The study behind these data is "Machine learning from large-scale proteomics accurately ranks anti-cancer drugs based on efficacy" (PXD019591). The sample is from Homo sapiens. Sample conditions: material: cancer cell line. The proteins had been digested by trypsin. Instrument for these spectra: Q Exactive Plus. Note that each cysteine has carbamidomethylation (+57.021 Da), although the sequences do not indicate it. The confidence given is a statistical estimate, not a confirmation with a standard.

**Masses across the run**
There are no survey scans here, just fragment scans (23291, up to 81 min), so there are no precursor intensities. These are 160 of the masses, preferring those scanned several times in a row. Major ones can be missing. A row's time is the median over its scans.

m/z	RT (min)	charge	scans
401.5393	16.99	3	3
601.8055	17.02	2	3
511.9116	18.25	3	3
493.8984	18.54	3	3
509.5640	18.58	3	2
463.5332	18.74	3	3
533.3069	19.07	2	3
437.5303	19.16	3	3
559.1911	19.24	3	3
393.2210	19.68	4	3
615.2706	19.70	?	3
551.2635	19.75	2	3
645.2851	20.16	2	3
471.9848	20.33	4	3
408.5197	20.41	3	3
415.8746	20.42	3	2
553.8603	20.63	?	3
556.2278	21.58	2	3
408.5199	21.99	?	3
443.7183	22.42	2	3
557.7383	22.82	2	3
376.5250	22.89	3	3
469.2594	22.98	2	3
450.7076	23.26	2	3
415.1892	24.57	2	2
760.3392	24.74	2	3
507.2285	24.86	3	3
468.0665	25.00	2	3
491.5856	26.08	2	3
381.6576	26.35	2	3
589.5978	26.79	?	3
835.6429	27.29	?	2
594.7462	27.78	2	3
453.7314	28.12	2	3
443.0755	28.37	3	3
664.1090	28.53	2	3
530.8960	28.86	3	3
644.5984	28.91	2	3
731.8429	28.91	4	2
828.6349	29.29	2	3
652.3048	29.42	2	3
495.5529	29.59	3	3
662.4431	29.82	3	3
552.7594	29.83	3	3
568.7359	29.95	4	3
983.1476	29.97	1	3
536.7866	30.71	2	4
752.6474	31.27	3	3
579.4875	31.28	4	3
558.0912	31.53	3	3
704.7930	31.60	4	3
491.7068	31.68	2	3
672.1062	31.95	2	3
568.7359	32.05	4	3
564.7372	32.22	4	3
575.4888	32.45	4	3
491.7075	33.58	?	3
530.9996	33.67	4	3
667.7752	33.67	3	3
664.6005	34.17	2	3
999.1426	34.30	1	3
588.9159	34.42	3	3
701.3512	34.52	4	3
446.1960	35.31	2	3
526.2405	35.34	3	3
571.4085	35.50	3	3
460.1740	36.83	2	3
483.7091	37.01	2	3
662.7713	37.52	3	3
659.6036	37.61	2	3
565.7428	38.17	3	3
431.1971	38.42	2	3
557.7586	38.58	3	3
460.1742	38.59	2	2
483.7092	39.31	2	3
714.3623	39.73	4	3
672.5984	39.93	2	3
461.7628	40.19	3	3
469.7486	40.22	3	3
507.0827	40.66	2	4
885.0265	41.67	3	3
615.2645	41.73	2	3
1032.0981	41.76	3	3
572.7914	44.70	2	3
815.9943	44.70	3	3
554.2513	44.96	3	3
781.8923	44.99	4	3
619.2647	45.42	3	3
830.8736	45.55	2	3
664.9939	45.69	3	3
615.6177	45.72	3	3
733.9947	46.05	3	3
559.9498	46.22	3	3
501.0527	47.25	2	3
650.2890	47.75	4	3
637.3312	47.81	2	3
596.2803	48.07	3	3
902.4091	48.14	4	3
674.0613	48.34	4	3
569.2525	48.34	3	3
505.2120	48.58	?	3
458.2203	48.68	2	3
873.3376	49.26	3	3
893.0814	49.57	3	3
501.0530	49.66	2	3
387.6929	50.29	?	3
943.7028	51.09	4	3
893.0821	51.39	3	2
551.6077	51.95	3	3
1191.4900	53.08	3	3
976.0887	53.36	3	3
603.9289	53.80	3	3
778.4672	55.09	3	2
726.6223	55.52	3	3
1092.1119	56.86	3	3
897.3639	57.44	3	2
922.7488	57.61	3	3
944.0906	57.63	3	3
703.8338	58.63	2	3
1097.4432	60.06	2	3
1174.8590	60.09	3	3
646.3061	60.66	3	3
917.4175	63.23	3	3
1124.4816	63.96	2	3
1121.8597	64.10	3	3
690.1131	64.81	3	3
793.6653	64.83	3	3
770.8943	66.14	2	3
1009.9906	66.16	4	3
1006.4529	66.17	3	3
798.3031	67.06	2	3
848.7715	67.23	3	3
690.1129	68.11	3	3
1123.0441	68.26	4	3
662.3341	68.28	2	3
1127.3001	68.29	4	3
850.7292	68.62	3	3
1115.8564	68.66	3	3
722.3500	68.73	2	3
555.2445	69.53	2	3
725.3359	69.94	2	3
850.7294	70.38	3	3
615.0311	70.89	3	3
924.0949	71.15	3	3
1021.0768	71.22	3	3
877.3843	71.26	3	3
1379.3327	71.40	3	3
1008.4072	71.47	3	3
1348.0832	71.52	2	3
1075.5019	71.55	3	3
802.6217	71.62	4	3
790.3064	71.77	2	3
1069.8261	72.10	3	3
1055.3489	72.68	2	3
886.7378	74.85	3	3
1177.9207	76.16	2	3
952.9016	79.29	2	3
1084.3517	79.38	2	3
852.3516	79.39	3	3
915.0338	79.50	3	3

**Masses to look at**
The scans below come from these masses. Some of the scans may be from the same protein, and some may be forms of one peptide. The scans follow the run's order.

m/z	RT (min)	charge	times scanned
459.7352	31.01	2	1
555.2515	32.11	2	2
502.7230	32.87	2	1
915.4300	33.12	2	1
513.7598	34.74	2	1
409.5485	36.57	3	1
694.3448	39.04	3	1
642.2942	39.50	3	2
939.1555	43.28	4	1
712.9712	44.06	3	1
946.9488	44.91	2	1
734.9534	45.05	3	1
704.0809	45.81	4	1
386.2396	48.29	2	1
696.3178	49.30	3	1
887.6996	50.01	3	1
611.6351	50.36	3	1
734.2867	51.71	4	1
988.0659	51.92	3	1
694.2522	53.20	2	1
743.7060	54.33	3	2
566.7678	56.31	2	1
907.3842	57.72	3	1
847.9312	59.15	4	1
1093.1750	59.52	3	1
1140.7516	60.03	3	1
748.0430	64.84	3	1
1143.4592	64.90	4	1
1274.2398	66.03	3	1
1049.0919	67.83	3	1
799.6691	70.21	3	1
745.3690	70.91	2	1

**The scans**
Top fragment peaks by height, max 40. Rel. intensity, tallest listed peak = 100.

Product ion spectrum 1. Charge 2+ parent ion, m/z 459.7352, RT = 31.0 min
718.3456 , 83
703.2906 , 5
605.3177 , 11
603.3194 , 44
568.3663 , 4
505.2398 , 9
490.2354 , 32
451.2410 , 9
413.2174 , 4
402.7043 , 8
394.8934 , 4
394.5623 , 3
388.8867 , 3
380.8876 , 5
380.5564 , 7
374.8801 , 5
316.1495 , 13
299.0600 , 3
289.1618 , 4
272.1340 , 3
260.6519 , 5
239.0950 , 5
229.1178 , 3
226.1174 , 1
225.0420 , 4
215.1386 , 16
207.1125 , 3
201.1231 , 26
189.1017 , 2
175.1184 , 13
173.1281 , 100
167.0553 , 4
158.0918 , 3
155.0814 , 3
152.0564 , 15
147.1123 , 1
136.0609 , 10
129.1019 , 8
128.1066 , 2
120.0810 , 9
Possible peptides:
1. SLDLSNNR (secure, 99%)
Source protein: Toll-like receptor 2 (TLR2, O60603)
Labelled peaks: 158.09 = y1-NH3, 173.13 = a2, 175.12 = y1, 201.12 = b2, 229.12 = LD internal, 272.13 = y2-NH3, 289.16 = y2, 316.15 = b3, 490.24 = y4, 603.32 = y5, 718.35 = y6

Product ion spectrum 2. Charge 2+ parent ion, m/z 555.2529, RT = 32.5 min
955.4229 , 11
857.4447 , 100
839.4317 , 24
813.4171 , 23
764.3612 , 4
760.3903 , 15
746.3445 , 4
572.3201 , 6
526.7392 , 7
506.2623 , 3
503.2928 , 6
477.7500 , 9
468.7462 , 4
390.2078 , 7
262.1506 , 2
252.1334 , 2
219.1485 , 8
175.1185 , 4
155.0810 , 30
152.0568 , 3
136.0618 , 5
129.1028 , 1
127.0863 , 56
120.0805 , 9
Possible peptides:
1. GPPSTS[Phospho]LGASR (favoured, 70%)
2. GPPS[Phospho]TSLGASR (outside chance, 15%)
3. GPPST[Phospho]SLGASR (outside chance, 10%)
Source protein: Unconventional myosin-If (MYO1F, O00160)
Labelled peaks (best match): 127.09 = a2, 155.08 = b2, 175.12 = y1, 252.13 = b3, 262.15 = y2, 390.21 = y4, 477.75 = y10-H3PO4++, 503.29 = y5, 506.26 = prec-H3PO4++, 526.74 = y10++, 760.39 = y8-H3PO4, 857.44 = y9-H3PO4, 955.42 = y9

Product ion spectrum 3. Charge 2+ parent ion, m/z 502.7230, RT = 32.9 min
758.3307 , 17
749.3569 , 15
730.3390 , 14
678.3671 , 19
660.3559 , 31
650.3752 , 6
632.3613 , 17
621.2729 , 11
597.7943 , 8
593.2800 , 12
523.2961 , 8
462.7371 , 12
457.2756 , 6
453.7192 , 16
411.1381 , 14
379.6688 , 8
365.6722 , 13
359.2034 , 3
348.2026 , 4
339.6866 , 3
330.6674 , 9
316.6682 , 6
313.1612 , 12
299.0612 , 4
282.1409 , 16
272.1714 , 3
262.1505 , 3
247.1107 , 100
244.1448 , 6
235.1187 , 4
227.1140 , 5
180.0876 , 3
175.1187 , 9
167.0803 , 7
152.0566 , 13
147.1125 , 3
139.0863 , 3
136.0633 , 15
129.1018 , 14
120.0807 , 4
Possible peptides:
1. SRS[Phospho]PLHPM (secure, 98%)
Source protein: E3 ubiquitin-protein ligase RLIM (RLIM, Q9NVW2)
Labelled peaks: 227.11 = b2-NH3, 235.12 = HP internal, 247.11 = y2, 262.15 = b5-H3PO4++, 313.16 = b3-H3PO4, 348.20 = PLH internal, 379.67 = b6++, 411.14 = b3, 523.30 = b5-H3PO4, 593.28 = a5, 621.27 = b5, 660.36 = b6-H3PO4, 730.34 = a6, 758.33 = b6

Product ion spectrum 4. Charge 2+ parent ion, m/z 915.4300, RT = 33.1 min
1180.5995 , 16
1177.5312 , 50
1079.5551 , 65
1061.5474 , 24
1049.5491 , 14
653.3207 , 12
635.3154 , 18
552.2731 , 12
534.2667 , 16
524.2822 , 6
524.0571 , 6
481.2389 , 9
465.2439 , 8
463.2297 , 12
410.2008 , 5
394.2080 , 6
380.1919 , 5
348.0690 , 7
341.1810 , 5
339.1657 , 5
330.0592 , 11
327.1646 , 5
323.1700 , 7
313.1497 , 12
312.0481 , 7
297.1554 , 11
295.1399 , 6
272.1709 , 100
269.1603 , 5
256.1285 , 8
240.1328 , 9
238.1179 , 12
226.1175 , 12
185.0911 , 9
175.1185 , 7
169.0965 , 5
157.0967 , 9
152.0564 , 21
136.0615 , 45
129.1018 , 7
Possible peptides:
1. SPAGPAATPAQAQAAST[Phospho]PR (probable, 85%)
2. SPAGPAATPAQAQAAS[Phospho]TPR (outside chance, 15%)
Source protein: Treacle protein (TCOF1, Q13428)
Labelled peaks (best match): 157.10 = a2, 169.10 = PA internal, 175.12 = y1, 185.09 = b2, 226.12 = PAG internal, 238.12 = b3-H2O, 240.13 = PAA internal, 256.13 = b3, 272.17 = y2, 295.14 = b4-H2O, 297.16 = PAQ internal, 313.15 = b4, 323.17 = PAGP internal, 341.18 = PAAT internal, 394.21 = PAGPA internal, 410.20 = b5, 463.23 = b6-H2O, 465.24 = PAGPAA internal, 481.24 = b6, 524.28 = a7, 534.27 = b7-H2O, 552.27 = b7, 635.32 = b8-H2O, 653.32 = b8, 1079.56 = y11-H3PO4, 1177.53 = y11, 1180.60 = y12-H3PO4

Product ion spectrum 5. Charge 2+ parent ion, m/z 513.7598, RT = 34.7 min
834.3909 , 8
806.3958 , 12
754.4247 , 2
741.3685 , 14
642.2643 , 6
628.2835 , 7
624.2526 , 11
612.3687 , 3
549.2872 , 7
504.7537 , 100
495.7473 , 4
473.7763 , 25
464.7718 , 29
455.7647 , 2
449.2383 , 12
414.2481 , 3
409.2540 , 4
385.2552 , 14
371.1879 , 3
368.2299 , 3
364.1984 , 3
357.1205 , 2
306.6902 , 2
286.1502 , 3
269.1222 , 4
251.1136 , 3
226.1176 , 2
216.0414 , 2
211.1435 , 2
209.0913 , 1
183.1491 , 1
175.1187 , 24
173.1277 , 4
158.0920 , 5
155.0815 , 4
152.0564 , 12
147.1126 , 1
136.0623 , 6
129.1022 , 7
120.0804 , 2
Possible peptides:
1. ERLY[Phospho]PLR (secure, 99%)
Source protein: Large ribosomal subunit protein uL29 (RPL35, P42766)
Labelled peaks: 158.09 = y1-NH3, 175.12 = y1, 183.15 = PL-CO internal, 211.14 = PL internal, 216.04 = imm(Y(ph)), 269.12 = b2-NH3, 286.15 = b2, 357.12 = LY[Phospho] internal, 368.23 = y3-NH3, 371.19 = y5++, 385.26 = y3, 449.24 = y6++, 464.77 = prec-H3PO4++, 504.75 = prec-H2O++, 624.25 = b4-H2O, 628.28 = y4, 642.26 = b4, 741.37 = y5, 834.39 = b6-H2O

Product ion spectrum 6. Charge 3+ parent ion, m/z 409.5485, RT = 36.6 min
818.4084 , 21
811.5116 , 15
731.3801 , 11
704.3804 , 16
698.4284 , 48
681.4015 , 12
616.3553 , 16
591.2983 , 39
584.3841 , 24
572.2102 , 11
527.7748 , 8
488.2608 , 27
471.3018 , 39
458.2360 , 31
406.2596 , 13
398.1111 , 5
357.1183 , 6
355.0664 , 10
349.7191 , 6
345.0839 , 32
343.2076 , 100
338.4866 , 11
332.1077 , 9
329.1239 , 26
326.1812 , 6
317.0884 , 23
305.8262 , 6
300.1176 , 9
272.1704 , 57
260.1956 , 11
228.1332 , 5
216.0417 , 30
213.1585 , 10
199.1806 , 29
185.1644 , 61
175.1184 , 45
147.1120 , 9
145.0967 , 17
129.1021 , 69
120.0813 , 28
Possible peptides:
1. ATY[Phospho]INLKPAR (probable, 90%)
2. AT[Phospho]YINLKPAR (outside chance, 10%)
Source protein: CUE domain-containing protein 2 (CUEDC2, Q9H467)
Labelled peaks (best match): 145.10 = a2, 175.12 = y1, 216.04 = imm(Y(ph)), 326.18 = y3-NH3, 343.21 = y3, 349.72 = y6++, 398.11 = b3-H2O, 406.26 = y7++, 471.30 = y4, 527.77 = y8++, 572.21 = TY[Phospho]IN internal, 584.38 = y5, 681.40 = y6-NH3, 698.43 = y6, 811.51 = y7

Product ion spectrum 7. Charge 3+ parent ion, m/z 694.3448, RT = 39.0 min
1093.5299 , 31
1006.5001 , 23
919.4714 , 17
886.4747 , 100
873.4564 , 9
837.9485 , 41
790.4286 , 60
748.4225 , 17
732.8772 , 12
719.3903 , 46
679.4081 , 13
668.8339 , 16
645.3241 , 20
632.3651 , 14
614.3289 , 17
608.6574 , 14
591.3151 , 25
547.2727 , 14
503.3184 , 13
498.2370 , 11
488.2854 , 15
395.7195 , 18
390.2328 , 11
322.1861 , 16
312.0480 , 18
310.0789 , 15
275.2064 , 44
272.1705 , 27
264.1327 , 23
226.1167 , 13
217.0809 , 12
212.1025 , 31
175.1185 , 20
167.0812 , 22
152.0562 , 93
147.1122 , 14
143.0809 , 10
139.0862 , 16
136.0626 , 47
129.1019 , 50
Possible peptides:
1. AAS[Phospho]PPLKGSVSSEASELDKK (secure, 99%)
Source protein: E3 ubiquitin-protein ligase DTX3L (DTX3L, Q8TDB6)
Labelled peaks: 129.10 = y1-H2O, 143.08 = b2, 147.11 = y1, 212.10 = b3-H3PO4, 217.08 = SE internal, 275.21 = y2, 310.08 = b3, 390.23 = y3, 395.72 = y7++, 503.32 = y4, 547.27 = y10++, 591.32 = y17+++, 632.37 = y5, 668.83 = y13++, 719.39 = y6, 732.88 = y14++, 790.43 = y7, 837.95 = y16++, 886.47 = y17++, 919.47 = y8, 1006.50 = y9, 1093.53 = y10

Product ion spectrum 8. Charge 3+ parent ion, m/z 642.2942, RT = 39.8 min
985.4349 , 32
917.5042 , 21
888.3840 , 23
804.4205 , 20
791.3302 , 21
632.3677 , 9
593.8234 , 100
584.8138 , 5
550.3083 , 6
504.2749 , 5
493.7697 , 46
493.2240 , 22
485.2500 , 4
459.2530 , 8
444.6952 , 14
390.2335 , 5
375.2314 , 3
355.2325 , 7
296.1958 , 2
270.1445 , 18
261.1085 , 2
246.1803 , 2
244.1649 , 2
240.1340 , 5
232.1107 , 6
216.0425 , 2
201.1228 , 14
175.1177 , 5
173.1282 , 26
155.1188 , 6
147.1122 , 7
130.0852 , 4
Possible peptides:
1. LSLEGDHSTPPSAY[Phospho]GSVK (probable, 90%)
Source protein: Annexin A2 (ANXA2, P07355) (or a close relative)
Labelled peaks: 130.09 = y1-NH3, 147.11 = y1, 173.13 = a2, 201.12 = b2, 216.04 = imm(Y(ph)), 246.18 = y2, 296.20 = b3-H2O, 390.23 = y4, 444.70 = y8++, 493.22 = y9++, 791.33 = y7, 888.38 = y8, 985.43 = y9

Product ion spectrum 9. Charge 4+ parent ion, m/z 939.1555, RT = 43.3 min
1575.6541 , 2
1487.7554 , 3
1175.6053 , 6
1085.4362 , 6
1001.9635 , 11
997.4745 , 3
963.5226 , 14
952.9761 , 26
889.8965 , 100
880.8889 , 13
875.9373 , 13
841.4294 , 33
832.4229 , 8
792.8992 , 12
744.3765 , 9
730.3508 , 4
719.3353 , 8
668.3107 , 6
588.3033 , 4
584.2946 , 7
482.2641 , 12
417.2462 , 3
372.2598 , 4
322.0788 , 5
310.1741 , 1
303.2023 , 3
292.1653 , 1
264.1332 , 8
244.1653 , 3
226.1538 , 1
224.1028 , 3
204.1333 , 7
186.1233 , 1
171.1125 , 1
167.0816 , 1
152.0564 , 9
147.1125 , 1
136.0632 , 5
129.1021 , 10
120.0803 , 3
Possible peptides:
1. KYS[Phospho]SSVSEQDSGLDGMPGS[Phospho]PPPSQPDPEHLDKPK (outside chance, 25%)
2. KYSS[Phospho]SVSEQDSGLDGMPGS[Phospho]PPPSQPDPEHLDKPK (outside chance, 20%)
3. KYSSS[Phospho]VSEQDSGLDGMPGS[Phospho]PPPSQPDPEHLDKPK (outside chance, 15%)
4. KYSSSVS[Phospho]EQDSGLDGMPGS[Phospho]PPPSQPDPEHLDKPK (outside chance, 15%)
Source protein: SAM and SH3 domain-containing protein 1 (SASH1, O94885), if the peptide is right
Labelled peaks (best match): 129.10 = y1-H2O, 147.11 = y1, 171.11 = GL internal, 226.15 = y2-H2O, 244.17 = y2, 292.17 = b2, 322.08 = PGS[Phospho] internal, 372.26 = y3, 482.26 = y8++, 588.30 = y10++, 668.31 = y18+++, 744.38 = y13++, 792.90 = y14++, 832.42 = y15-H2O++, 841.43 = y15++, 875.94 = y16-H3PO4++, 952.98 = y18-H3PO4++, 963.52 = y8, 1001.96 = y18++, 1175.61 = y10, 1487.76 = y13

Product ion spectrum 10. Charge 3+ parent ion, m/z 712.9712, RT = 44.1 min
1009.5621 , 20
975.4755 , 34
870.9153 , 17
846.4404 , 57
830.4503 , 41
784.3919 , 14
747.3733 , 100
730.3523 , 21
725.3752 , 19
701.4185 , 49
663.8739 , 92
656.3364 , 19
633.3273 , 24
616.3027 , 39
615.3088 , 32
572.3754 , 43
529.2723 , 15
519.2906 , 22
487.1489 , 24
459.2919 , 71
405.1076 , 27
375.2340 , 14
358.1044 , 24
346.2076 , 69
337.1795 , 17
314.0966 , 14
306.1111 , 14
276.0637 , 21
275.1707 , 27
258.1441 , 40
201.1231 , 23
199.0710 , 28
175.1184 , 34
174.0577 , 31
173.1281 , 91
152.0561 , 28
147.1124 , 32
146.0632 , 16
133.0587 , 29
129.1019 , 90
Possible peptides:
1. SLKES[Phospho]EQES[Phospho]EEEILAQK (probable, 90%)
2. S[Phospho]LKESEQES[Phospho]EEEILAQK (outside chance, 10%)
Source protein: HIRA-interacting protein 3 (HIRIP3, Q9BW71)
Labelled peaks (best match): 129.10 = y1-H2O, 147.11 = y1, 173.13 = a2, 201.12 = b2, 258.14 = y2-NH3, 275.17 = y2, 346.21 = y3, 459.29 = y4, 572.38 = y5, 701.42 = y6

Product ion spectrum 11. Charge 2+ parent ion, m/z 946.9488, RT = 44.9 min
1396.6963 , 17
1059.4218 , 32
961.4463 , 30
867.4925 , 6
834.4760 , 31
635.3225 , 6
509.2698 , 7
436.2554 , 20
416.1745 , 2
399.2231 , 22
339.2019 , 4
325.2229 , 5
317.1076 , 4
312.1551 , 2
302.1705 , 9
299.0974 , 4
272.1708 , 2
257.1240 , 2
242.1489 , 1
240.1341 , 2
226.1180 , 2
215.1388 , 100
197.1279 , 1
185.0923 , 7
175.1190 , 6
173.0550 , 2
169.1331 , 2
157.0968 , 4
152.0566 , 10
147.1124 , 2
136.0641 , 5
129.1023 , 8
Possible peptides:
1. LQQQHS[Phospho]EQPPLQPSPV (probable, 90%)
Source protein: Torsin-1A-interacting protein 1 (TOR1AIP1, Q5JTV8)
Labelled peaks: 157.10 = PS-CO internal, 185.09 = PS internal, 197.13 = y2-H2O, 215.14 = y2, 226.12 = QP internal, 242.15 = b2, 257.12 = QQ internal, 302.17 = y3, 339.20 = PLQ internal, 399.22 = y4, 436.26 = QPPL internal, 509.27 = y5-H2O, 635.32 = b5, 834.48 = y8, 961.45 = b8-H3PO4, 1059.42 = b8, 1396.70 = b12-H3PO4

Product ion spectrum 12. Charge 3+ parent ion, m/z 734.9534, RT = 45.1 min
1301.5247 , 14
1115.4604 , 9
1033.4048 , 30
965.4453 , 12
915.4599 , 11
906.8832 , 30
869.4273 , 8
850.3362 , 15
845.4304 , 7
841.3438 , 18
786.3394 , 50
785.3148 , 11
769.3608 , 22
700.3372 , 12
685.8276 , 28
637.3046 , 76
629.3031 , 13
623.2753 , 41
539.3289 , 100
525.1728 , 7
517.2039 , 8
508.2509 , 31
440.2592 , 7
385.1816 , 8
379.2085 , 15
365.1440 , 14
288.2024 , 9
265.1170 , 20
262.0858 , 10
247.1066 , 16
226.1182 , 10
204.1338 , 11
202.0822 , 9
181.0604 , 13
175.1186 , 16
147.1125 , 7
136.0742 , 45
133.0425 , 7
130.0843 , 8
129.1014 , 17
Possible peptides:
1. EYIEREES[Phospho]DGEYDEFGR (probable, 90%)
Source protein: Zinc finger Ran-binding domain-containing protein 2 (ZRANB2, O95218)
Labelled peaks: 136.07 = imm(Y), 175.12 = y1, 265.12 = a2, 379.21 = y3, 508.25 = y4, 623.28 = y5, 786.34 = y6, 850.34 = y14-H3PO4++, 906.88 = y15-H3PO4++

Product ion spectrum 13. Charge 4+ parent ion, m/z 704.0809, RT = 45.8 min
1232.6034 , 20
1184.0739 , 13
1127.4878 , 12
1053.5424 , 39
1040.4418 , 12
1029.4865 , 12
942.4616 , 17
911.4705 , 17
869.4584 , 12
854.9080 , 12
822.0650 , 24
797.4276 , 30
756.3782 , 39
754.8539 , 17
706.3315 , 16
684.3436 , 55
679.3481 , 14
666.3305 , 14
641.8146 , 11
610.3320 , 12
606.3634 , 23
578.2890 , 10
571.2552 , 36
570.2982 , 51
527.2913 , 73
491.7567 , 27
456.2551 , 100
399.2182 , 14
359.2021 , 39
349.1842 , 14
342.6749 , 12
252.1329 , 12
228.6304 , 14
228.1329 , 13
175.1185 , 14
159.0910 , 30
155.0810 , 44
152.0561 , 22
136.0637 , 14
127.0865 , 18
Possible peptides:
1. PGPPPSTSSPHLTAHS[Phospho]EPSLWNPPSR (outside chance, 35%)
2. PGPPPSTSS[Phospho]PHLTAHSEPSLWNPPSR (outside chance, 25%)
3. PGPPPSTSSPHLT[Phospho]AHSEPSLWNPPSR (outside chance, 10%)
4. PGPPPSTS[Phospho]SPHLTAHSEPSLWNPPSR (outside chance, 5%)
Source protein: Mitogen-activated protein kinase kinase kinase kinase 1 (MAP4K1, Q92918), if the peptide is right
Labelled peaks (best match): 127.09 = a2, 155.08 = b2, 159.09 = imm(W), 175.12 = y1, 228.63 = y4++, 252.13 = b3, 349.18 = b4, 359.20 = y3, 456.26 = y4, 570.30 = y5, 578.29 = b12++, 756.38 = y6, 869.46 = y7, 1053.54 = y9, 1184.07 = y22-H3PO4++, 1232.60 = y23-H3PO4++

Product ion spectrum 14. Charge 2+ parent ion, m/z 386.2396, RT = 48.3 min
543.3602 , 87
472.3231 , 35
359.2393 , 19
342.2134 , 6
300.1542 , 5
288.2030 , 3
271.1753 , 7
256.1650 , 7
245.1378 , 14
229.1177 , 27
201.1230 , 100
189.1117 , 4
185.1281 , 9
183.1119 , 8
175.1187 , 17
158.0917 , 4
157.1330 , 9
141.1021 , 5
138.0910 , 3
Possible peptides:
1. DLALAIR (secure, 98%)
Source protein: Macrophage-capping protein (CAPG, P40121)
Labelled peaks: 157.13 = LA-CO internal, 158.09 = y1-NH3, 175.12 = y1, 185.13 = LA internal, 201.12 = a2, 229.12 = b2, 256.17 = ALA internal, 271.18 = y2-NH3, 288.20 = y2, 300.15 = b3, 342.21 = y3-NH3, 359.24 = y3, 472.32 = y4, 543.36 = y5

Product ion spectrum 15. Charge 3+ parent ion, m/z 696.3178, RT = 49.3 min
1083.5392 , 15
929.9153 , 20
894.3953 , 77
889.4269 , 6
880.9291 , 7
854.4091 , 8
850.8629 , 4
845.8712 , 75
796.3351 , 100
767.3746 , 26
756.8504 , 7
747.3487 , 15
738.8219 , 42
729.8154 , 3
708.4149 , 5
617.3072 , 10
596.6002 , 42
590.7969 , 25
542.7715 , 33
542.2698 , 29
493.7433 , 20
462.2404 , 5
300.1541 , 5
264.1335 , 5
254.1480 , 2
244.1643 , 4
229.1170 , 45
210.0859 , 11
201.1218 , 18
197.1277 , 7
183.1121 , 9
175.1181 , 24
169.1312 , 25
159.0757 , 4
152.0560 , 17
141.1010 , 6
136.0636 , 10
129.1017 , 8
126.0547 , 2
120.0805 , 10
Possible peptides:
1. LDAPVDY[Phospho]FYRPETQHR (probable, 95%)
Source protein: General transcription factor 3C polypeptide 5 (GTF3C5, Q9Y5Q8)
Labelled peaks: 120.08 = imm(F), 169.13 = PV-CO internal, 175.12 = y1, 197.13 = PV internal, 201.12 = a2, 229.12 = b2, 300.15 = b3, 462.24 = y7++, 596.60 = y13+++, 617.31 = y9++, 729.82 = y10-H2O++, 738.82 = y10++, 767.37 = y6, 796.34 = y11++, 845.87 = y12++, 894.40 = y13++, 929.92 = y14++

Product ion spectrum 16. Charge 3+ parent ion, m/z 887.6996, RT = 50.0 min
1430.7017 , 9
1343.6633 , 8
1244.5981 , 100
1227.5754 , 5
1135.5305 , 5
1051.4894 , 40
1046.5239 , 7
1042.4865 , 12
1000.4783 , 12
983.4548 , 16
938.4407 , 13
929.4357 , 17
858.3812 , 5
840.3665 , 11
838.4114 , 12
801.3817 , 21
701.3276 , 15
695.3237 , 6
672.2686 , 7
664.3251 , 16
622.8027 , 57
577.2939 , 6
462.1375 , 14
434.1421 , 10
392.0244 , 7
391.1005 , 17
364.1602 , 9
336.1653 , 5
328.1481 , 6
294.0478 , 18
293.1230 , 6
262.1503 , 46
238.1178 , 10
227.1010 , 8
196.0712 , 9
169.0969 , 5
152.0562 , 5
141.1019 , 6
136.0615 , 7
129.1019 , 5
Possible peptides:
1. S[Phospho]GS[Phospho]PAPETTNESVPFAQHSSLDSR (secure, 99%)
Source protein: Histone-lysine N-methyltransferase SETD1A (SETD1A, O15047)
Labelled peaks: 141.10 = PA-CO internal, 169.10 = PA internal, 227.10 = PE internal, 262.15 = y2, 294.05 = b3-H3PO4, 328.15 = PET internal, 391.10 = b4-H3PO4, 392.02 = b3, 462.14 = b5-H3PO4, 577.29 = y5, 622.80 = y11++, 664.33 = y6, 801.38 = y7, 929.44 = y8, 938.44 = y17++, 983.45 = y9-NH3, 1000.48 = y9, 1042.49 = y19-H2O++, 1051.49 = y19++, 1135.53 = y21++, 1227.58 = y11-NH3, 1244.60 = y11, 1343.66 = y12, 1430.70 = y13

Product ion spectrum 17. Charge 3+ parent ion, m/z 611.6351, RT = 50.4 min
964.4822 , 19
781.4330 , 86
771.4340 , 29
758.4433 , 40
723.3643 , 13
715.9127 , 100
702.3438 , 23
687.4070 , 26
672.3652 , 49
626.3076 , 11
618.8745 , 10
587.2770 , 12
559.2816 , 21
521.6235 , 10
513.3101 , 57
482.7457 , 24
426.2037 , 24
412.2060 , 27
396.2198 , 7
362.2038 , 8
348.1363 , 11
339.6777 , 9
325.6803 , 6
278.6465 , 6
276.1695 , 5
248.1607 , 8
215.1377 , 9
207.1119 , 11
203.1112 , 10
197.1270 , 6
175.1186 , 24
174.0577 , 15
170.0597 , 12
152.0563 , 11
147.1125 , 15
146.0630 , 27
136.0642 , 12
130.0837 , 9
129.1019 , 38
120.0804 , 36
Possible peptides:
1. [Acetyl]-MMGHRPVLVLS[Phospho]QNTK (secure, 98%)
Source protein: T-complex protein 1 subunit gamma (CCT3, P49368)
Labelled peaks: 129.10 = y1-H2O, 130.08 = y1-NH3, 146.06 = a1, 147.11 = y1, 174.06 = b1, 197.13 = PV internal, 248.16 = y2, 362.20 = y3, 426.20 = b7++, 482.75 = b8++, 559.28 = y5-H3PO4, 618.87 = y11-H3PO4++, 672.37 = y6-H3PO4, 687.41 = y12-H3PO4++, 715.91 = y13-H3PO4++, 771.43 = y7-H3PO4, 781.43 = y14-H3PO4++, 964.48 = b8

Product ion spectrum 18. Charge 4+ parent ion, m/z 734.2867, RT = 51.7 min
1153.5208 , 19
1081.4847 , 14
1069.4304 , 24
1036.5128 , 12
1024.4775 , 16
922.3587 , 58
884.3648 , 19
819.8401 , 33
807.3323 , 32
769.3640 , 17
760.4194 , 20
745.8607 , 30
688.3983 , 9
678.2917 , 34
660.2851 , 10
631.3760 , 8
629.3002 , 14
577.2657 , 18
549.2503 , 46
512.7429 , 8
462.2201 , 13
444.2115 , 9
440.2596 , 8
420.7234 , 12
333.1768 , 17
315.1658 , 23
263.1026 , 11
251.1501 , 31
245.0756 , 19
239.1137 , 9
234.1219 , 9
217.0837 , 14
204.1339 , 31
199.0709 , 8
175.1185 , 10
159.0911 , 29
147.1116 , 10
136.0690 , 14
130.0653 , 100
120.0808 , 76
Possible peptides:
1. LHKTEDGGWEWS[Phospho]DDEFDEESEEGK (secure, 99%)
Source protein: Serine/threonine-protein kinase OSR1 (OXSR1, O95747)
Labelled peaks: 120.08 = imm(F), 147.11 = y1, 159.09 = imm(W), 204.13 = y2, 245.08 = ED internal, 251.15 = b2, 263.10 = FD internal, 315.17 = y3-H2O, 333.18 = y3, 444.21 = y4-H2O, 462.22 = y4, 512.74 = b9++, 549.25 = y5, 577.27 = b10++, 660.29 = y6-H2O, 678.29 = y6, 807.33 = y7, 819.84 = b14-H3PO4++, 884.36 = b15-H3PO4++, 922.36 = y8, 1024.48 = b9, 1069.43 = y9, 1153.52 = b10

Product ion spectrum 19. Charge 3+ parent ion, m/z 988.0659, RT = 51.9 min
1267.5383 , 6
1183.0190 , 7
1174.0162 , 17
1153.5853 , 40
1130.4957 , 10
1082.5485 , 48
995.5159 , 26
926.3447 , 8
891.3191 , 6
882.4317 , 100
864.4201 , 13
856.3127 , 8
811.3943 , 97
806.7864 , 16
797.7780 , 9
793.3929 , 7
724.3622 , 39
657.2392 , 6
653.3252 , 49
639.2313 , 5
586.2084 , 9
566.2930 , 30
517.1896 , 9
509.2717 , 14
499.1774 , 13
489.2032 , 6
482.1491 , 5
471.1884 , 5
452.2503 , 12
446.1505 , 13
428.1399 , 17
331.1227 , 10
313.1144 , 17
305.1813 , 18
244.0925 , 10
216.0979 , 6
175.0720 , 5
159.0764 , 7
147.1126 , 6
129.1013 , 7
Possible peptides:
1. DSQDASAEQS[Phospho]DHDDEVASLASASGGFGTK (probable, 85%)
2. DSQDAS[Phospho]AEQSDHDDEVASLASASGGFGTK (outside chance, 15%)
Source protein: Enhancer of mRNA-decapping protein 4 (EDC4, Q6P2E9)
Labelled peaks (best match): 129.10 = y1-H2O, 147.11 = y1, 159.08 = AS internal, 175.07 = a2, 216.10 = SQ internal, 244.09 = QD internal, 305.18 = y3, 313.11 = b3-H2O, 331.12 = b3, 428.14 = b4-H2O, 446.15 = b4, 452.25 = y4, 499.18 = b5-H2O, 509.27 = y5, 517.19 = b5, 566.29 = y6, 586.21 = b6-H2O, 653.33 = y7, 724.36 = y8, 806.79 = b15-H3PO4++, 811.39 = y9, 856.31 = b16-H3PO4++, 864.42 = y10-H2O, 882.43 = y10, 995.52 = y11, 1082.55 = y12, 1153.59 = y13, 1267.54 = y26-H3PO4++

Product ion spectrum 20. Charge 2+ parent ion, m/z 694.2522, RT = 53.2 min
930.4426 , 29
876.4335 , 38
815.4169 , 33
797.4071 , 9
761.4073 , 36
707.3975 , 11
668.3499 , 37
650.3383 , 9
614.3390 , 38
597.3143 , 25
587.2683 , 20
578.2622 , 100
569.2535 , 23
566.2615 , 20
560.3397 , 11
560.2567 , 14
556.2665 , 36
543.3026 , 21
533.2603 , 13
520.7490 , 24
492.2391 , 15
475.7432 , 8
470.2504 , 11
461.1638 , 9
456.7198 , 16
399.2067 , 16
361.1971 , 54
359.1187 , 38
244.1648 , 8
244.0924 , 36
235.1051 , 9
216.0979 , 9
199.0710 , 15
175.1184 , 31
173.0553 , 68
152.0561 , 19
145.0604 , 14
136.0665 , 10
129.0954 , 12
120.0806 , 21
Possible peptides: unassigned

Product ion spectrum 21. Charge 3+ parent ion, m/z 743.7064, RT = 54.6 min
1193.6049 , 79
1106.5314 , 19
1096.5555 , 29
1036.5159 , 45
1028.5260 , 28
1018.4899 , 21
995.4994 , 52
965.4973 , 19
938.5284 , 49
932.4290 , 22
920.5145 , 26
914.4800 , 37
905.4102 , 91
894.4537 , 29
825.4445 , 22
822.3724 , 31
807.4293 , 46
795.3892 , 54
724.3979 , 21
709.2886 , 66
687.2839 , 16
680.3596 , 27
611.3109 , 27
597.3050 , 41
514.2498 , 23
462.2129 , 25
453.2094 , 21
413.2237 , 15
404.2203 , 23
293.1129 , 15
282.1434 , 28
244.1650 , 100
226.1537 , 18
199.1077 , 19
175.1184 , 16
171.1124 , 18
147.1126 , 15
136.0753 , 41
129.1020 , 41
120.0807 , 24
Possible peptides:
1. KLS[Phospho]GDQITLPTTVDYSSVPK (secure, 99%)
Source protein: Receptor-binding cancer antigen expressed on SiSo cells (EBAG9, O00559)
Labelled peaks: 129.10 = y1-H2O, 136.08 = imm(Y), 147.11 = y1, 171.11 = PT-CO internal, 199.11 = PT internal, 226.15 = y2-H2O, 244.17 = y2, 413.22 = b8-H3PO4++, 453.21 = b8-H2O++, 462.21 = b8++, 514.25 = PTTVD internal, 597.31 = y11++, 611.31 = b6-H3PO4, 680.36 = y6, 709.29 = b6, 724.40 = b7-H3PO4, 795.39 = y7, 822.37 = b7, 825.44 = b8-H3PO4, 894.45 = y8, 905.41 = b8-H2O, 938.53 = b9-H3PO4, 995.50 = y9, 1018.49 = b9-H2O, 1036.52 = b9, 1096.56 = y10, 1193.60 = y11

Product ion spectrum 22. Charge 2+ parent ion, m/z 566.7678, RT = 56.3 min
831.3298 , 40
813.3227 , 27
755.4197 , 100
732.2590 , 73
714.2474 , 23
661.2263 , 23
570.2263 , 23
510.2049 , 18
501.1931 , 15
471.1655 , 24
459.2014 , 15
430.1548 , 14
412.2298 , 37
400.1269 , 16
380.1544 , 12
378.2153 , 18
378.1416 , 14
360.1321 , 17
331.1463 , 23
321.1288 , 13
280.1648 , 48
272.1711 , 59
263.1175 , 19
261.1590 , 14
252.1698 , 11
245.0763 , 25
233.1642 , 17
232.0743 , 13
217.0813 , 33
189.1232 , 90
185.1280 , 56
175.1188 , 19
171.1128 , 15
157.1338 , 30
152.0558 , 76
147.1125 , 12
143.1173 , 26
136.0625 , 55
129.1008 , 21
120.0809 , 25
Possible peptides:
1. DEQGACAVLAV (secure, 99%)
Source protein: Macrophage-capping protein (CAPG, P40121)
Labelled peaks: 171.11 = y2-H2O, 189.12 = y2, 217.08 = a2, 245.08 = b2, 360.13 = GACA internal, 430.15 = b4, 501.19 = b5, 661.23 = b6, 714.25 = b7-H2O, 732.26 = b7, 813.32 = b8-H2O, 831.33 = b8

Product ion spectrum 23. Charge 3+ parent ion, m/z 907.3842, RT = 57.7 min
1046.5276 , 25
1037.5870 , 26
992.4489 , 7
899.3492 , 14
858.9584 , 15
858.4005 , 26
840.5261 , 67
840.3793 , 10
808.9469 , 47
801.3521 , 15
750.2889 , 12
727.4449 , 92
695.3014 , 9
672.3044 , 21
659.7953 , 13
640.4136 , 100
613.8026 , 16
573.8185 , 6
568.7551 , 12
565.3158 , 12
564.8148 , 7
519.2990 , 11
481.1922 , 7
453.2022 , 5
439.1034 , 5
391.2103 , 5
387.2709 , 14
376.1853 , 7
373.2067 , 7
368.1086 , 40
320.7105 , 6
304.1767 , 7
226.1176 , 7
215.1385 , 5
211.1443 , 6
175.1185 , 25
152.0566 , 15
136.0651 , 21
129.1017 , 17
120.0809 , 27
Possible peptides:
1. FRSPS[Phospho]DEGPGS[Phospho]MGDDGQLSPGVLVR (uncertain, 55%)
2. FRS[Phospho]PSDEGPGS[Phospho]MGDDGQLSPGVLVR (outside chance, 35%)
Source protein: Mitogen-activated protein kinase kinase kinase kinase 1 (MAP4K1, Q92918)
Labelled peaks (best match): 120.08 = imm(F), 175.12 = y1, 304.18 = b2, 320.71 = y6++, 387.27 = y3, 391.21 = b3, 640.41 = y6, 672.30 = b6-H3PO4, 727.44 = y7, 801.35 = b7-H3PO4, 840.53 = y8

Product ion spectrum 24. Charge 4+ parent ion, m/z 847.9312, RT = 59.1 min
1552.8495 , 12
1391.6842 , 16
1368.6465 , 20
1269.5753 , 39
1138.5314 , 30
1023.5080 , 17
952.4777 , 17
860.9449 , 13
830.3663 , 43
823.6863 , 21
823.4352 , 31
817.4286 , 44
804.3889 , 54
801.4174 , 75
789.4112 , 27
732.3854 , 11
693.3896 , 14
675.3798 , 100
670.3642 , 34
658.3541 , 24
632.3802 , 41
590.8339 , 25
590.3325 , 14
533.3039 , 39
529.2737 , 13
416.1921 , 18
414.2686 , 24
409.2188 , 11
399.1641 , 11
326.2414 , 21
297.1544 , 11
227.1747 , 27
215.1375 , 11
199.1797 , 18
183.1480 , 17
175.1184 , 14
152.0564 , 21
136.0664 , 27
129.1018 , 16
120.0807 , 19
Possible peptides:
1. LNS[Phospho]VQSSERPLFLVHPIEGSTTVFHSLASR (uncertain, 55%)
2. LNSVQS[Phospho]SERPLFLVHPIEGSTTVFHSLASR (outside chance, 20%)
3. LNSVQSS[Phospho]ERPLFLVHPIEGSTTVFHSLASR (outside chance, 15%)
Source protein: Fatty acid synthase (FASN, P49327)
Labelled peaks (best match): 120.08 = imm(F), 175.12 = y1, 297.15 = b3-H3PO4, 409.22 = y7++, 533.30 = y5, 670.36 = y6, 801.42 = y15++, 817.43 = y7, 823.44 = prec-H3PO4++++, 823.69 = prec-H3PO4++++ 13C, 860.94 = y16-H2O++, 1391.68 = y13, 1552.85 = b14-H3PO4

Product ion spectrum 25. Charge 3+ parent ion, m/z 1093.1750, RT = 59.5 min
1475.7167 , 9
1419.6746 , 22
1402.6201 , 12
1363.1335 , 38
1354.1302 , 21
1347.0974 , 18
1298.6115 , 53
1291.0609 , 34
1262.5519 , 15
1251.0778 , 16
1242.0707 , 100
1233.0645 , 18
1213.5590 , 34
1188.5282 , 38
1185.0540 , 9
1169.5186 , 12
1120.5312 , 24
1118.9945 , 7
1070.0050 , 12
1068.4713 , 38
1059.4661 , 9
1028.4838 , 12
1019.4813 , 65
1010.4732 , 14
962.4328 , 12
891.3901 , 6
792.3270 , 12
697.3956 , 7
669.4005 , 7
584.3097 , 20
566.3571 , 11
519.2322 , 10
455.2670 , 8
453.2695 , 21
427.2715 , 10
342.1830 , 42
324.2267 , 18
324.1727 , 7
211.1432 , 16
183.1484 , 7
Possible peptides:
1. MPLLELGGETTPPLSTERS[Phospho]PEAVGSECPSR (favoured, 70%)
2. MPLLELGGETTPPLS[Phospho]TERSPEAVGSECPSR (outside chance, 15%)
3. MPLLELGGETTPPLST[Phospho]ERSPEAVGSECPSR (outside chance, 5%)
Source protein: Beta/gamma crystallin domain-containing protein 1 (CRYBG1, Q9Y4K1)
Labelled peaks (best match): 183.15 = PL-CO internal, 211.14 = PL internal, 324.17 = b3-H2O, 324.23 = PLL internal, 342.18 = b3, 427.27 = a4, 453.27 = PLLE internal, 455.27 = b4, 519.23 = y4, 566.36 = PLLEL internal, 584.31 = b5, 669.40 = a6, 697.40 = b6, 792.33 = y7, 891.39 = y8, 962.43 = y9, 1019.48 = y19-H3PO4++, 1059.47 = y19-H2O++, 1068.47 = y19++, 1070.01 = y20-H3PO4++, 1118.99 = y20++, 1120.53 = y21-H3PO4++, 1169.52 = y21++, 1185.05 = b22-H2O++, 1188.53 = y11, 1213.56 = y23-H3PO4++, 1242.07 = y24-H3PO4++, 1262.55 = y23++, 1291.06 = y24++, 1298.61 = y25-H3PO4++, 1363.13 = y26-H3PO4++, 1419.67 = y27-H3PO4++

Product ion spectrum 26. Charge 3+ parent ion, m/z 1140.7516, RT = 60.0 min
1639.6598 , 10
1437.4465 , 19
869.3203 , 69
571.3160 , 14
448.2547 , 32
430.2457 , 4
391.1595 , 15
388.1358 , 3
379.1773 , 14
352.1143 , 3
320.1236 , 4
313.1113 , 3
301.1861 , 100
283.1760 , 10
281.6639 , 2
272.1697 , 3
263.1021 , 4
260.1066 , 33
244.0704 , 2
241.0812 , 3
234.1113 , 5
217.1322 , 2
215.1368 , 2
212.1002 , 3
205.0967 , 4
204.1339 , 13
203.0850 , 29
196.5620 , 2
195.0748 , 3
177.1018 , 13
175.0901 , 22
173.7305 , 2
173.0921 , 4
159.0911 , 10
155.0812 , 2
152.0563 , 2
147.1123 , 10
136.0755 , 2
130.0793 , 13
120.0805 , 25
Possible peptides:
1. MAGFDGSAWDEEEEEPPDHQY[Phospho]Y[Phospho]NDFPGK (favoured, 80%)
Source protein: SHC-transforming protein 1 (SHC1, P29353), if the peptide is right
Labelled peaks: 120.08 = imm(F), 136.08 = imm(Y), 147.11 = y1, 155.08 = PG internal, 159.09 = imm(W), 175.09 = a2, 177.10 = GF-CO internal, 203.09 = b2, 204.13 = y2, 205.10 = GF internal, 260.11 = b3, 263.10 = FD internal, 283.18 = y3-H2O, 301.19 = y3, 320.12 = GFD internal, 388.14 = EEE internal, 391.16 = AGFD internal, 430.25 = y4-H2O, 448.25 = y4, 869.32 = y13++

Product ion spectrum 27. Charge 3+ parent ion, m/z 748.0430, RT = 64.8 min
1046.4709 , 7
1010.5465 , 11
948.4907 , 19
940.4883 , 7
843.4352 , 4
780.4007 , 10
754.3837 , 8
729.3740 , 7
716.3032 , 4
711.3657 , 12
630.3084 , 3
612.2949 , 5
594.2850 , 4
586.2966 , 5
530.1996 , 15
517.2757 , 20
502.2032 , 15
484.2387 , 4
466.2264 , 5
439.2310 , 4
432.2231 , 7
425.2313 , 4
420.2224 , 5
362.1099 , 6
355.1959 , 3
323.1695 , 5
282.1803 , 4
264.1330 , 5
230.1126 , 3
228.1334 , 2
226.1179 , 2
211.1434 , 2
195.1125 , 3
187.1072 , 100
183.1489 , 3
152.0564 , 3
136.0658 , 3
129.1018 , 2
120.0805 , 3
Possible peptides:
1. EGTLTQVPLAPPPPGAPPS[Phospho]PAPA (probable, 90%)
Source protein: Protein PRRC2A (PRRC2A, P48634)
Labelled peaks: 183.15 = PL-CO internal, 187.11 = y2, 195.11 = PP internal, 211.14 = PL internal, 226.12 = PGA internal, 228.13 = QV internal, 230.11 = TQ internal, 282.18 = PLA internal, 323.17 = PPGA internal, 355.20 = y4, 362.11 = PPS[Phospho] internal, 420.22 = PPPGA internal, 484.24 = b5-H2O, 517.28 = PPPPGA internal, 530.20 = PPS[Phospho]PA internal, 612.29 = b6-H2O, 630.31 = b6, 711.37 = b7-H2O, 716.30 = y7, 729.37 = b7, 843.44 = y10-H3PO4, 940.49 = y11-H3PO4, 1010.55 = b10

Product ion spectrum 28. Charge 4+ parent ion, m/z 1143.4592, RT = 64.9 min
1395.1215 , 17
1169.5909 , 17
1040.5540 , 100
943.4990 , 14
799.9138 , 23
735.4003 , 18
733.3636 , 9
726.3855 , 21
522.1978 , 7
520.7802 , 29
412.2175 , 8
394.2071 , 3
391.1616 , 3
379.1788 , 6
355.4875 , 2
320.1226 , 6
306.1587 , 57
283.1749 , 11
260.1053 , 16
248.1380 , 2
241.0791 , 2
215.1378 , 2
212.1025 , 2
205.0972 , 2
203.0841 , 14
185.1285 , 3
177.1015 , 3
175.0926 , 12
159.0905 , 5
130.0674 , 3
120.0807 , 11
Possible peptides:
1. MAGFDGS[Phospho]AWDEEEEEPPDHQY[Phospho]YNDFPGKEPPLGGVVDMR (outside chance, 35%)
2. MAGFDGS[Phospho]AWDEEEEEPPDHQYY[Phospho]NDFPGKEPPLGGVVDMR (outside chance, 35%)
3. MAGFDGSAWDEEEEEPPDHQY[Phospho]Y[Phospho]NDFPGKEPPLGGVVDMR (outside chance, 15%)
Source protein: SHC-transforming protein 1 (SHC1, P29353)
Labelled peaks (best match): 120.08 = imm(F), 159.09 = imm(W), 177.10 = GF-CO internal, 203.08 = b2, 205.10 = GF internal, 260.11 = b3, 283.17 = PGK internal, 306.16 = y2, 320.12 = GFD internal, 391.16 = AGFD internal, 412.22 = PGKE internal, 520.78 = y10++, 522.20 = b5, 726.39 = y14++, 733.36 = y7, 799.91 = y15++, 943.50 = y9, 1040.55 = y10, 1169.59 = y11

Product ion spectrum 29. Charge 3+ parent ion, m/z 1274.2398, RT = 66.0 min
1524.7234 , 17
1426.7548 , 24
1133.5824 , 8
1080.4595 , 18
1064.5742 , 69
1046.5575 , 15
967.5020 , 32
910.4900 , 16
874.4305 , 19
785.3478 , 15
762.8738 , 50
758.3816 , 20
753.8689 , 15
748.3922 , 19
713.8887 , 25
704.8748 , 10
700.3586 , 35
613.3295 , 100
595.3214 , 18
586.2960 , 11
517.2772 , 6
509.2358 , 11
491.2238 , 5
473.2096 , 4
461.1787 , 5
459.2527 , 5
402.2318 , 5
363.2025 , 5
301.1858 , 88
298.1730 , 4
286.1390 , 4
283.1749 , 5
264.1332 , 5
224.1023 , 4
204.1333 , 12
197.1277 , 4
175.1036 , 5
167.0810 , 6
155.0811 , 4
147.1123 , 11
Possible peptides:
1. AMVADNSLYDPES[Phospho]PVTPSTPGSPPVS[Phospho]PGPLSPGGTPGK (uncertain, 40%)
2. AMVADNSLYDPESPVT[Phospho]PSTPGSPPVS[Phospho]PGPLSPGGTPGK (outside chance, 20%)
3. AMVADNSLYDPESPVTPST[Phospho]PGSPPVS[Phospho]PGPLSPGGTPGK (outside chance, 15%)
4. AMVADNSLYDPESPVTPSTPGS[Phospho]PPVS[Phospho]PGPLSPGGTPGK (outside chance, 10%)
Source protein: RELT-like protein 1 (RELL1, Q8IUW5), if the peptide is right
Labelled peaks (best match): 147.11 = y1, 155.08 = PG internal, 197.13 = PV internal, 204.13 = y2, 283.17 = y3-H2O, 286.14 = VAD internal, 298.17 = PVT internal, 301.19 = y3, 402.23 = y4, 459.25 = y5, 461.18 = PPVS[Phospho] internal, 595.32 = y7-H2O, 613.33 = y7, 700.36 = y8, 713.89 = y16-H3PO4++, 753.87 = y16-H2O++, 762.87 = y16++, 785.35 = b8-NH3, 874.43 = y19-H2O++, 910.49 = y10, 1046.56 = y12-H2O, 1064.57 = y12, 1080.46 = b10, 1133.58 = y13-H3PO4, 1426.75 = y16-H3PO4, 1524.72 = y16

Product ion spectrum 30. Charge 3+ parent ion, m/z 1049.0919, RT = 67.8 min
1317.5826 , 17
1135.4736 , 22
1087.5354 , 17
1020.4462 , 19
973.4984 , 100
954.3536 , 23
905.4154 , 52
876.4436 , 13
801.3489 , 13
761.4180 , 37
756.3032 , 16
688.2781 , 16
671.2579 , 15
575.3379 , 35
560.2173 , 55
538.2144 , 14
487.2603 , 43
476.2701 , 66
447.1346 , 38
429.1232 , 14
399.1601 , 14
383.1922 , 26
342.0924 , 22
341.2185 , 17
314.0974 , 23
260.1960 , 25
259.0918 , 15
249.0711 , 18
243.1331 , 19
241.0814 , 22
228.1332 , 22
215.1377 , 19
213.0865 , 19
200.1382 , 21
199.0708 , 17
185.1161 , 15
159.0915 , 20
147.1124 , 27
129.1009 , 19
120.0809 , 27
Possible peptides:
1. LEPGLDEEDT[Phospho]DFEEEDDNPDWVSELK (probable, 90%)
Source protein: Serine/threonine-protein kinase Nek3 (NEK3, P51956)
Labelled peaks: 120.08 = imm(F), 129.10 = y1-H2O, 147.11 = y1, 159.09 = imm(W), 213.09 = PD internal, 215.14 = a2, 241.08 = EE-H2O internal, 243.13 = b2, 259.09 = EE internal, 260.20 = y2, 383.19 = PGLD internal, 476.27 = y4, 575.34 = y5, 761.42 = y6, 876.44 = y7, 973.50 = y8, 1087.54 = y9, 1317.58 = y11

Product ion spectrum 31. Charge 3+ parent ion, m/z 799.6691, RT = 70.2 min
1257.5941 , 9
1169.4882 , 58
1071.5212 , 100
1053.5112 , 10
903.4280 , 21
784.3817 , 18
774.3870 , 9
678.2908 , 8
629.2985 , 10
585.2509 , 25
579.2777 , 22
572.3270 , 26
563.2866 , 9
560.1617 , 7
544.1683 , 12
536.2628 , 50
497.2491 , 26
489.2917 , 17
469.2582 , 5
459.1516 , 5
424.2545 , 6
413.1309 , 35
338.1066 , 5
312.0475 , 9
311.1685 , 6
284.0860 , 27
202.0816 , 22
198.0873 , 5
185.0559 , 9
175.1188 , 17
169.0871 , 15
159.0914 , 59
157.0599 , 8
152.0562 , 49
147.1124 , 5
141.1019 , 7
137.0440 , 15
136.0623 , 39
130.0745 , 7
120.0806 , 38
Possible peptides:
1. SNGDFLAS[Phospho]GLWPAESDT[Phospho]WKR (favoured, 75%)
2. SNGDFLAS[Phospho]GLWPAES[Phospho]DTWKR (outside chance, 10%)
Source protein: Protein EVI2A (EVI2A, P22794)
Labelled peaks (best match): 120.08 = imm(F), 159.09 = imm(W), 175.12 = y1, 185.06 = b2-NH3, 202.08 = b2, 489.29 = y3, 536.26 = y9-H3PO4++, 572.33 = y4-H3PO4, 585.25 = y9++, 629.30 = y10-H3PO4++, 678.29 = y10++, 774.39 = y6-H3PO4, 903.43 = y7-H3PO4, 1071.52 = y9-H3PO4, 1169.49 = y9, 1257.59 = y10-H3PO4

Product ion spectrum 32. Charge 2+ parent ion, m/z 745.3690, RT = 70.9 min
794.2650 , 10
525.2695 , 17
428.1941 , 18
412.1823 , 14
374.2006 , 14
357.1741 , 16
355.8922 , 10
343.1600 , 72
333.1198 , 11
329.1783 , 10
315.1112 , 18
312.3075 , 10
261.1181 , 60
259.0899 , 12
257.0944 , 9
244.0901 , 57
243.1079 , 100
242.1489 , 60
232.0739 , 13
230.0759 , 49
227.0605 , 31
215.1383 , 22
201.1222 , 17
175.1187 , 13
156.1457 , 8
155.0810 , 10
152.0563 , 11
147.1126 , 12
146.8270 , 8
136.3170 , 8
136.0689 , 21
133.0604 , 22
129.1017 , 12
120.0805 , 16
Possible peptides: unassigned

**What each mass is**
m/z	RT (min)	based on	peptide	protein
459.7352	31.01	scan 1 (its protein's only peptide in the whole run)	SLDLSNNR	TLR2 (rests on one peptide)
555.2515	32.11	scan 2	GPPSTS[Phospho]LGASR (site uncertain)	MYO1F
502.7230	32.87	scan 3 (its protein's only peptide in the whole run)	SRS[Phospho]PLHPM	RLIM (rests on one peptide)
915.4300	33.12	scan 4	SPAGPAATPAQAQAAST[Phospho]PR (site uncertain)	TCOF1
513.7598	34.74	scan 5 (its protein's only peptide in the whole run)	ERLY[Phospho]PLR	RPL35 (rests on one peptide)
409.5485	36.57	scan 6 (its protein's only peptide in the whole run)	ATY[Phospho]INLKPAR (site uncertain)	CUEDC2 (rests on one peptide)
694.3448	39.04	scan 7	AAS[Phospho]PPLKGSVSSEASELDKK	DTX3L
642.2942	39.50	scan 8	LSLEGDHSTPPSAY[Phospho]GSVK	ANXA2 (or a close relative)
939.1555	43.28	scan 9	KYS[Phospho]SSVSEQDSGLDGMPGS[Phospho]PPPSQPDPEHLDKPK (only a guess)	SASH1, if the peptide is right
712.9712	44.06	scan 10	SLKES[Phospho]EQES[Phospho]EEEILAQK (site uncertain)	HIRIP3
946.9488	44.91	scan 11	LQQQHS[Phospho]EQPPLQPSPV	TOR1AIP1
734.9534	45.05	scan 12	EYIEREES[Phospho]DGEYDEFGR	ZRANB2
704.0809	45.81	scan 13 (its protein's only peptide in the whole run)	PGPPPSTSSPHLTAHS[Phospho]EPSLWNPPSR (only a guess)	MAP4K1, if the peptide is right (rests on one peptide)
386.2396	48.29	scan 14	DLALAIR	CAPG
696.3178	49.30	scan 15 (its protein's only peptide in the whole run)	LDAPVDY[Phospho]FYRPETQHR	GTF3C5 (rests on one peptide)
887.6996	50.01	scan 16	S[Phospho]GS[Phospho]PAPETTNESVPFAQHSSLDSR	SETD1A
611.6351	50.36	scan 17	[Acetyl]-MMGHRPVLVLS[Phospho]QNTK	CCT3
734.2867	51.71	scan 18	LHKTEDGGWEWS[Phospho]DDEFDEESEEGK	OXSR1
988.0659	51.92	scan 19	DSQDASAEQS[Phospho]DHDDEVASLASASGGFGTK (site uncertain)	EDC4
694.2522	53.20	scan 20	not assigned	-
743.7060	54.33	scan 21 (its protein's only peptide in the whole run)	KLS[Phospho]GDQITLPTTVDYSSVPK	EBAG9 (rests on one peptide)
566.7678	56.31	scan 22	DEQGACAVLAV	CAPG
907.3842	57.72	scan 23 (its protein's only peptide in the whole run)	FRSPS[Phospho]DEGPGS[Phospho]MGDDGQLSPGVLVR (site uncertain)	MAP4K1 (rests on one peptide)
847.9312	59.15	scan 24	LNS[Phospho]VQSSERPLFLVHPIEGSTTVFHSLASR (site uncertain)	FASN
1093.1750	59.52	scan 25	MPLLELGGETTPPLSTERS[Phospho]PEAVGSECPSR (site uncertain)	CRYBG1
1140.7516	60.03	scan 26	MAGFDGSAWDEEEEEPPDHQY[Phospho]Y[Phospho]NDFPGK (uncertain)	SHC1, if the peptide is right
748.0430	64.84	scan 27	EGTLTQVPLAPPPPGAPPS[Phospho]PAPA	PRRC2A
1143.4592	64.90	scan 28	MAGFDGS[Phospho]AWDEEEEEPPDHQY[Phospho]YNDFPGKEPPLGGVVDMR (site uncertain)	SHC1
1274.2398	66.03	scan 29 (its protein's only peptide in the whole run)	AMVADNSLYDPES[Phospho]PVTPSTPGSPPVS[Phospho]PGPLSPGGTPGK (only a guess)	RELL1, if the peptide is right (rests on one peptide)
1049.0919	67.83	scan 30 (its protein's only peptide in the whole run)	LEPGLDEEDT[Phospho]DFEEEDDNPDWVSELK	NEK3 (rests on one peptide)
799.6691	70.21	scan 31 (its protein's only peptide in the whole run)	SNGDFLAS[Phospho]GLWPAESDT[Phospho]WKR (site uncertain)	EVI2A (rests on one peptide)
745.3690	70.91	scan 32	not assigned	-

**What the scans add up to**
- Scans 14 and 22: 2 peptides of Macrophage-capping protein (CAPG, P40121). These scans cover residues 72-82 and 192-198 of its 348 residues.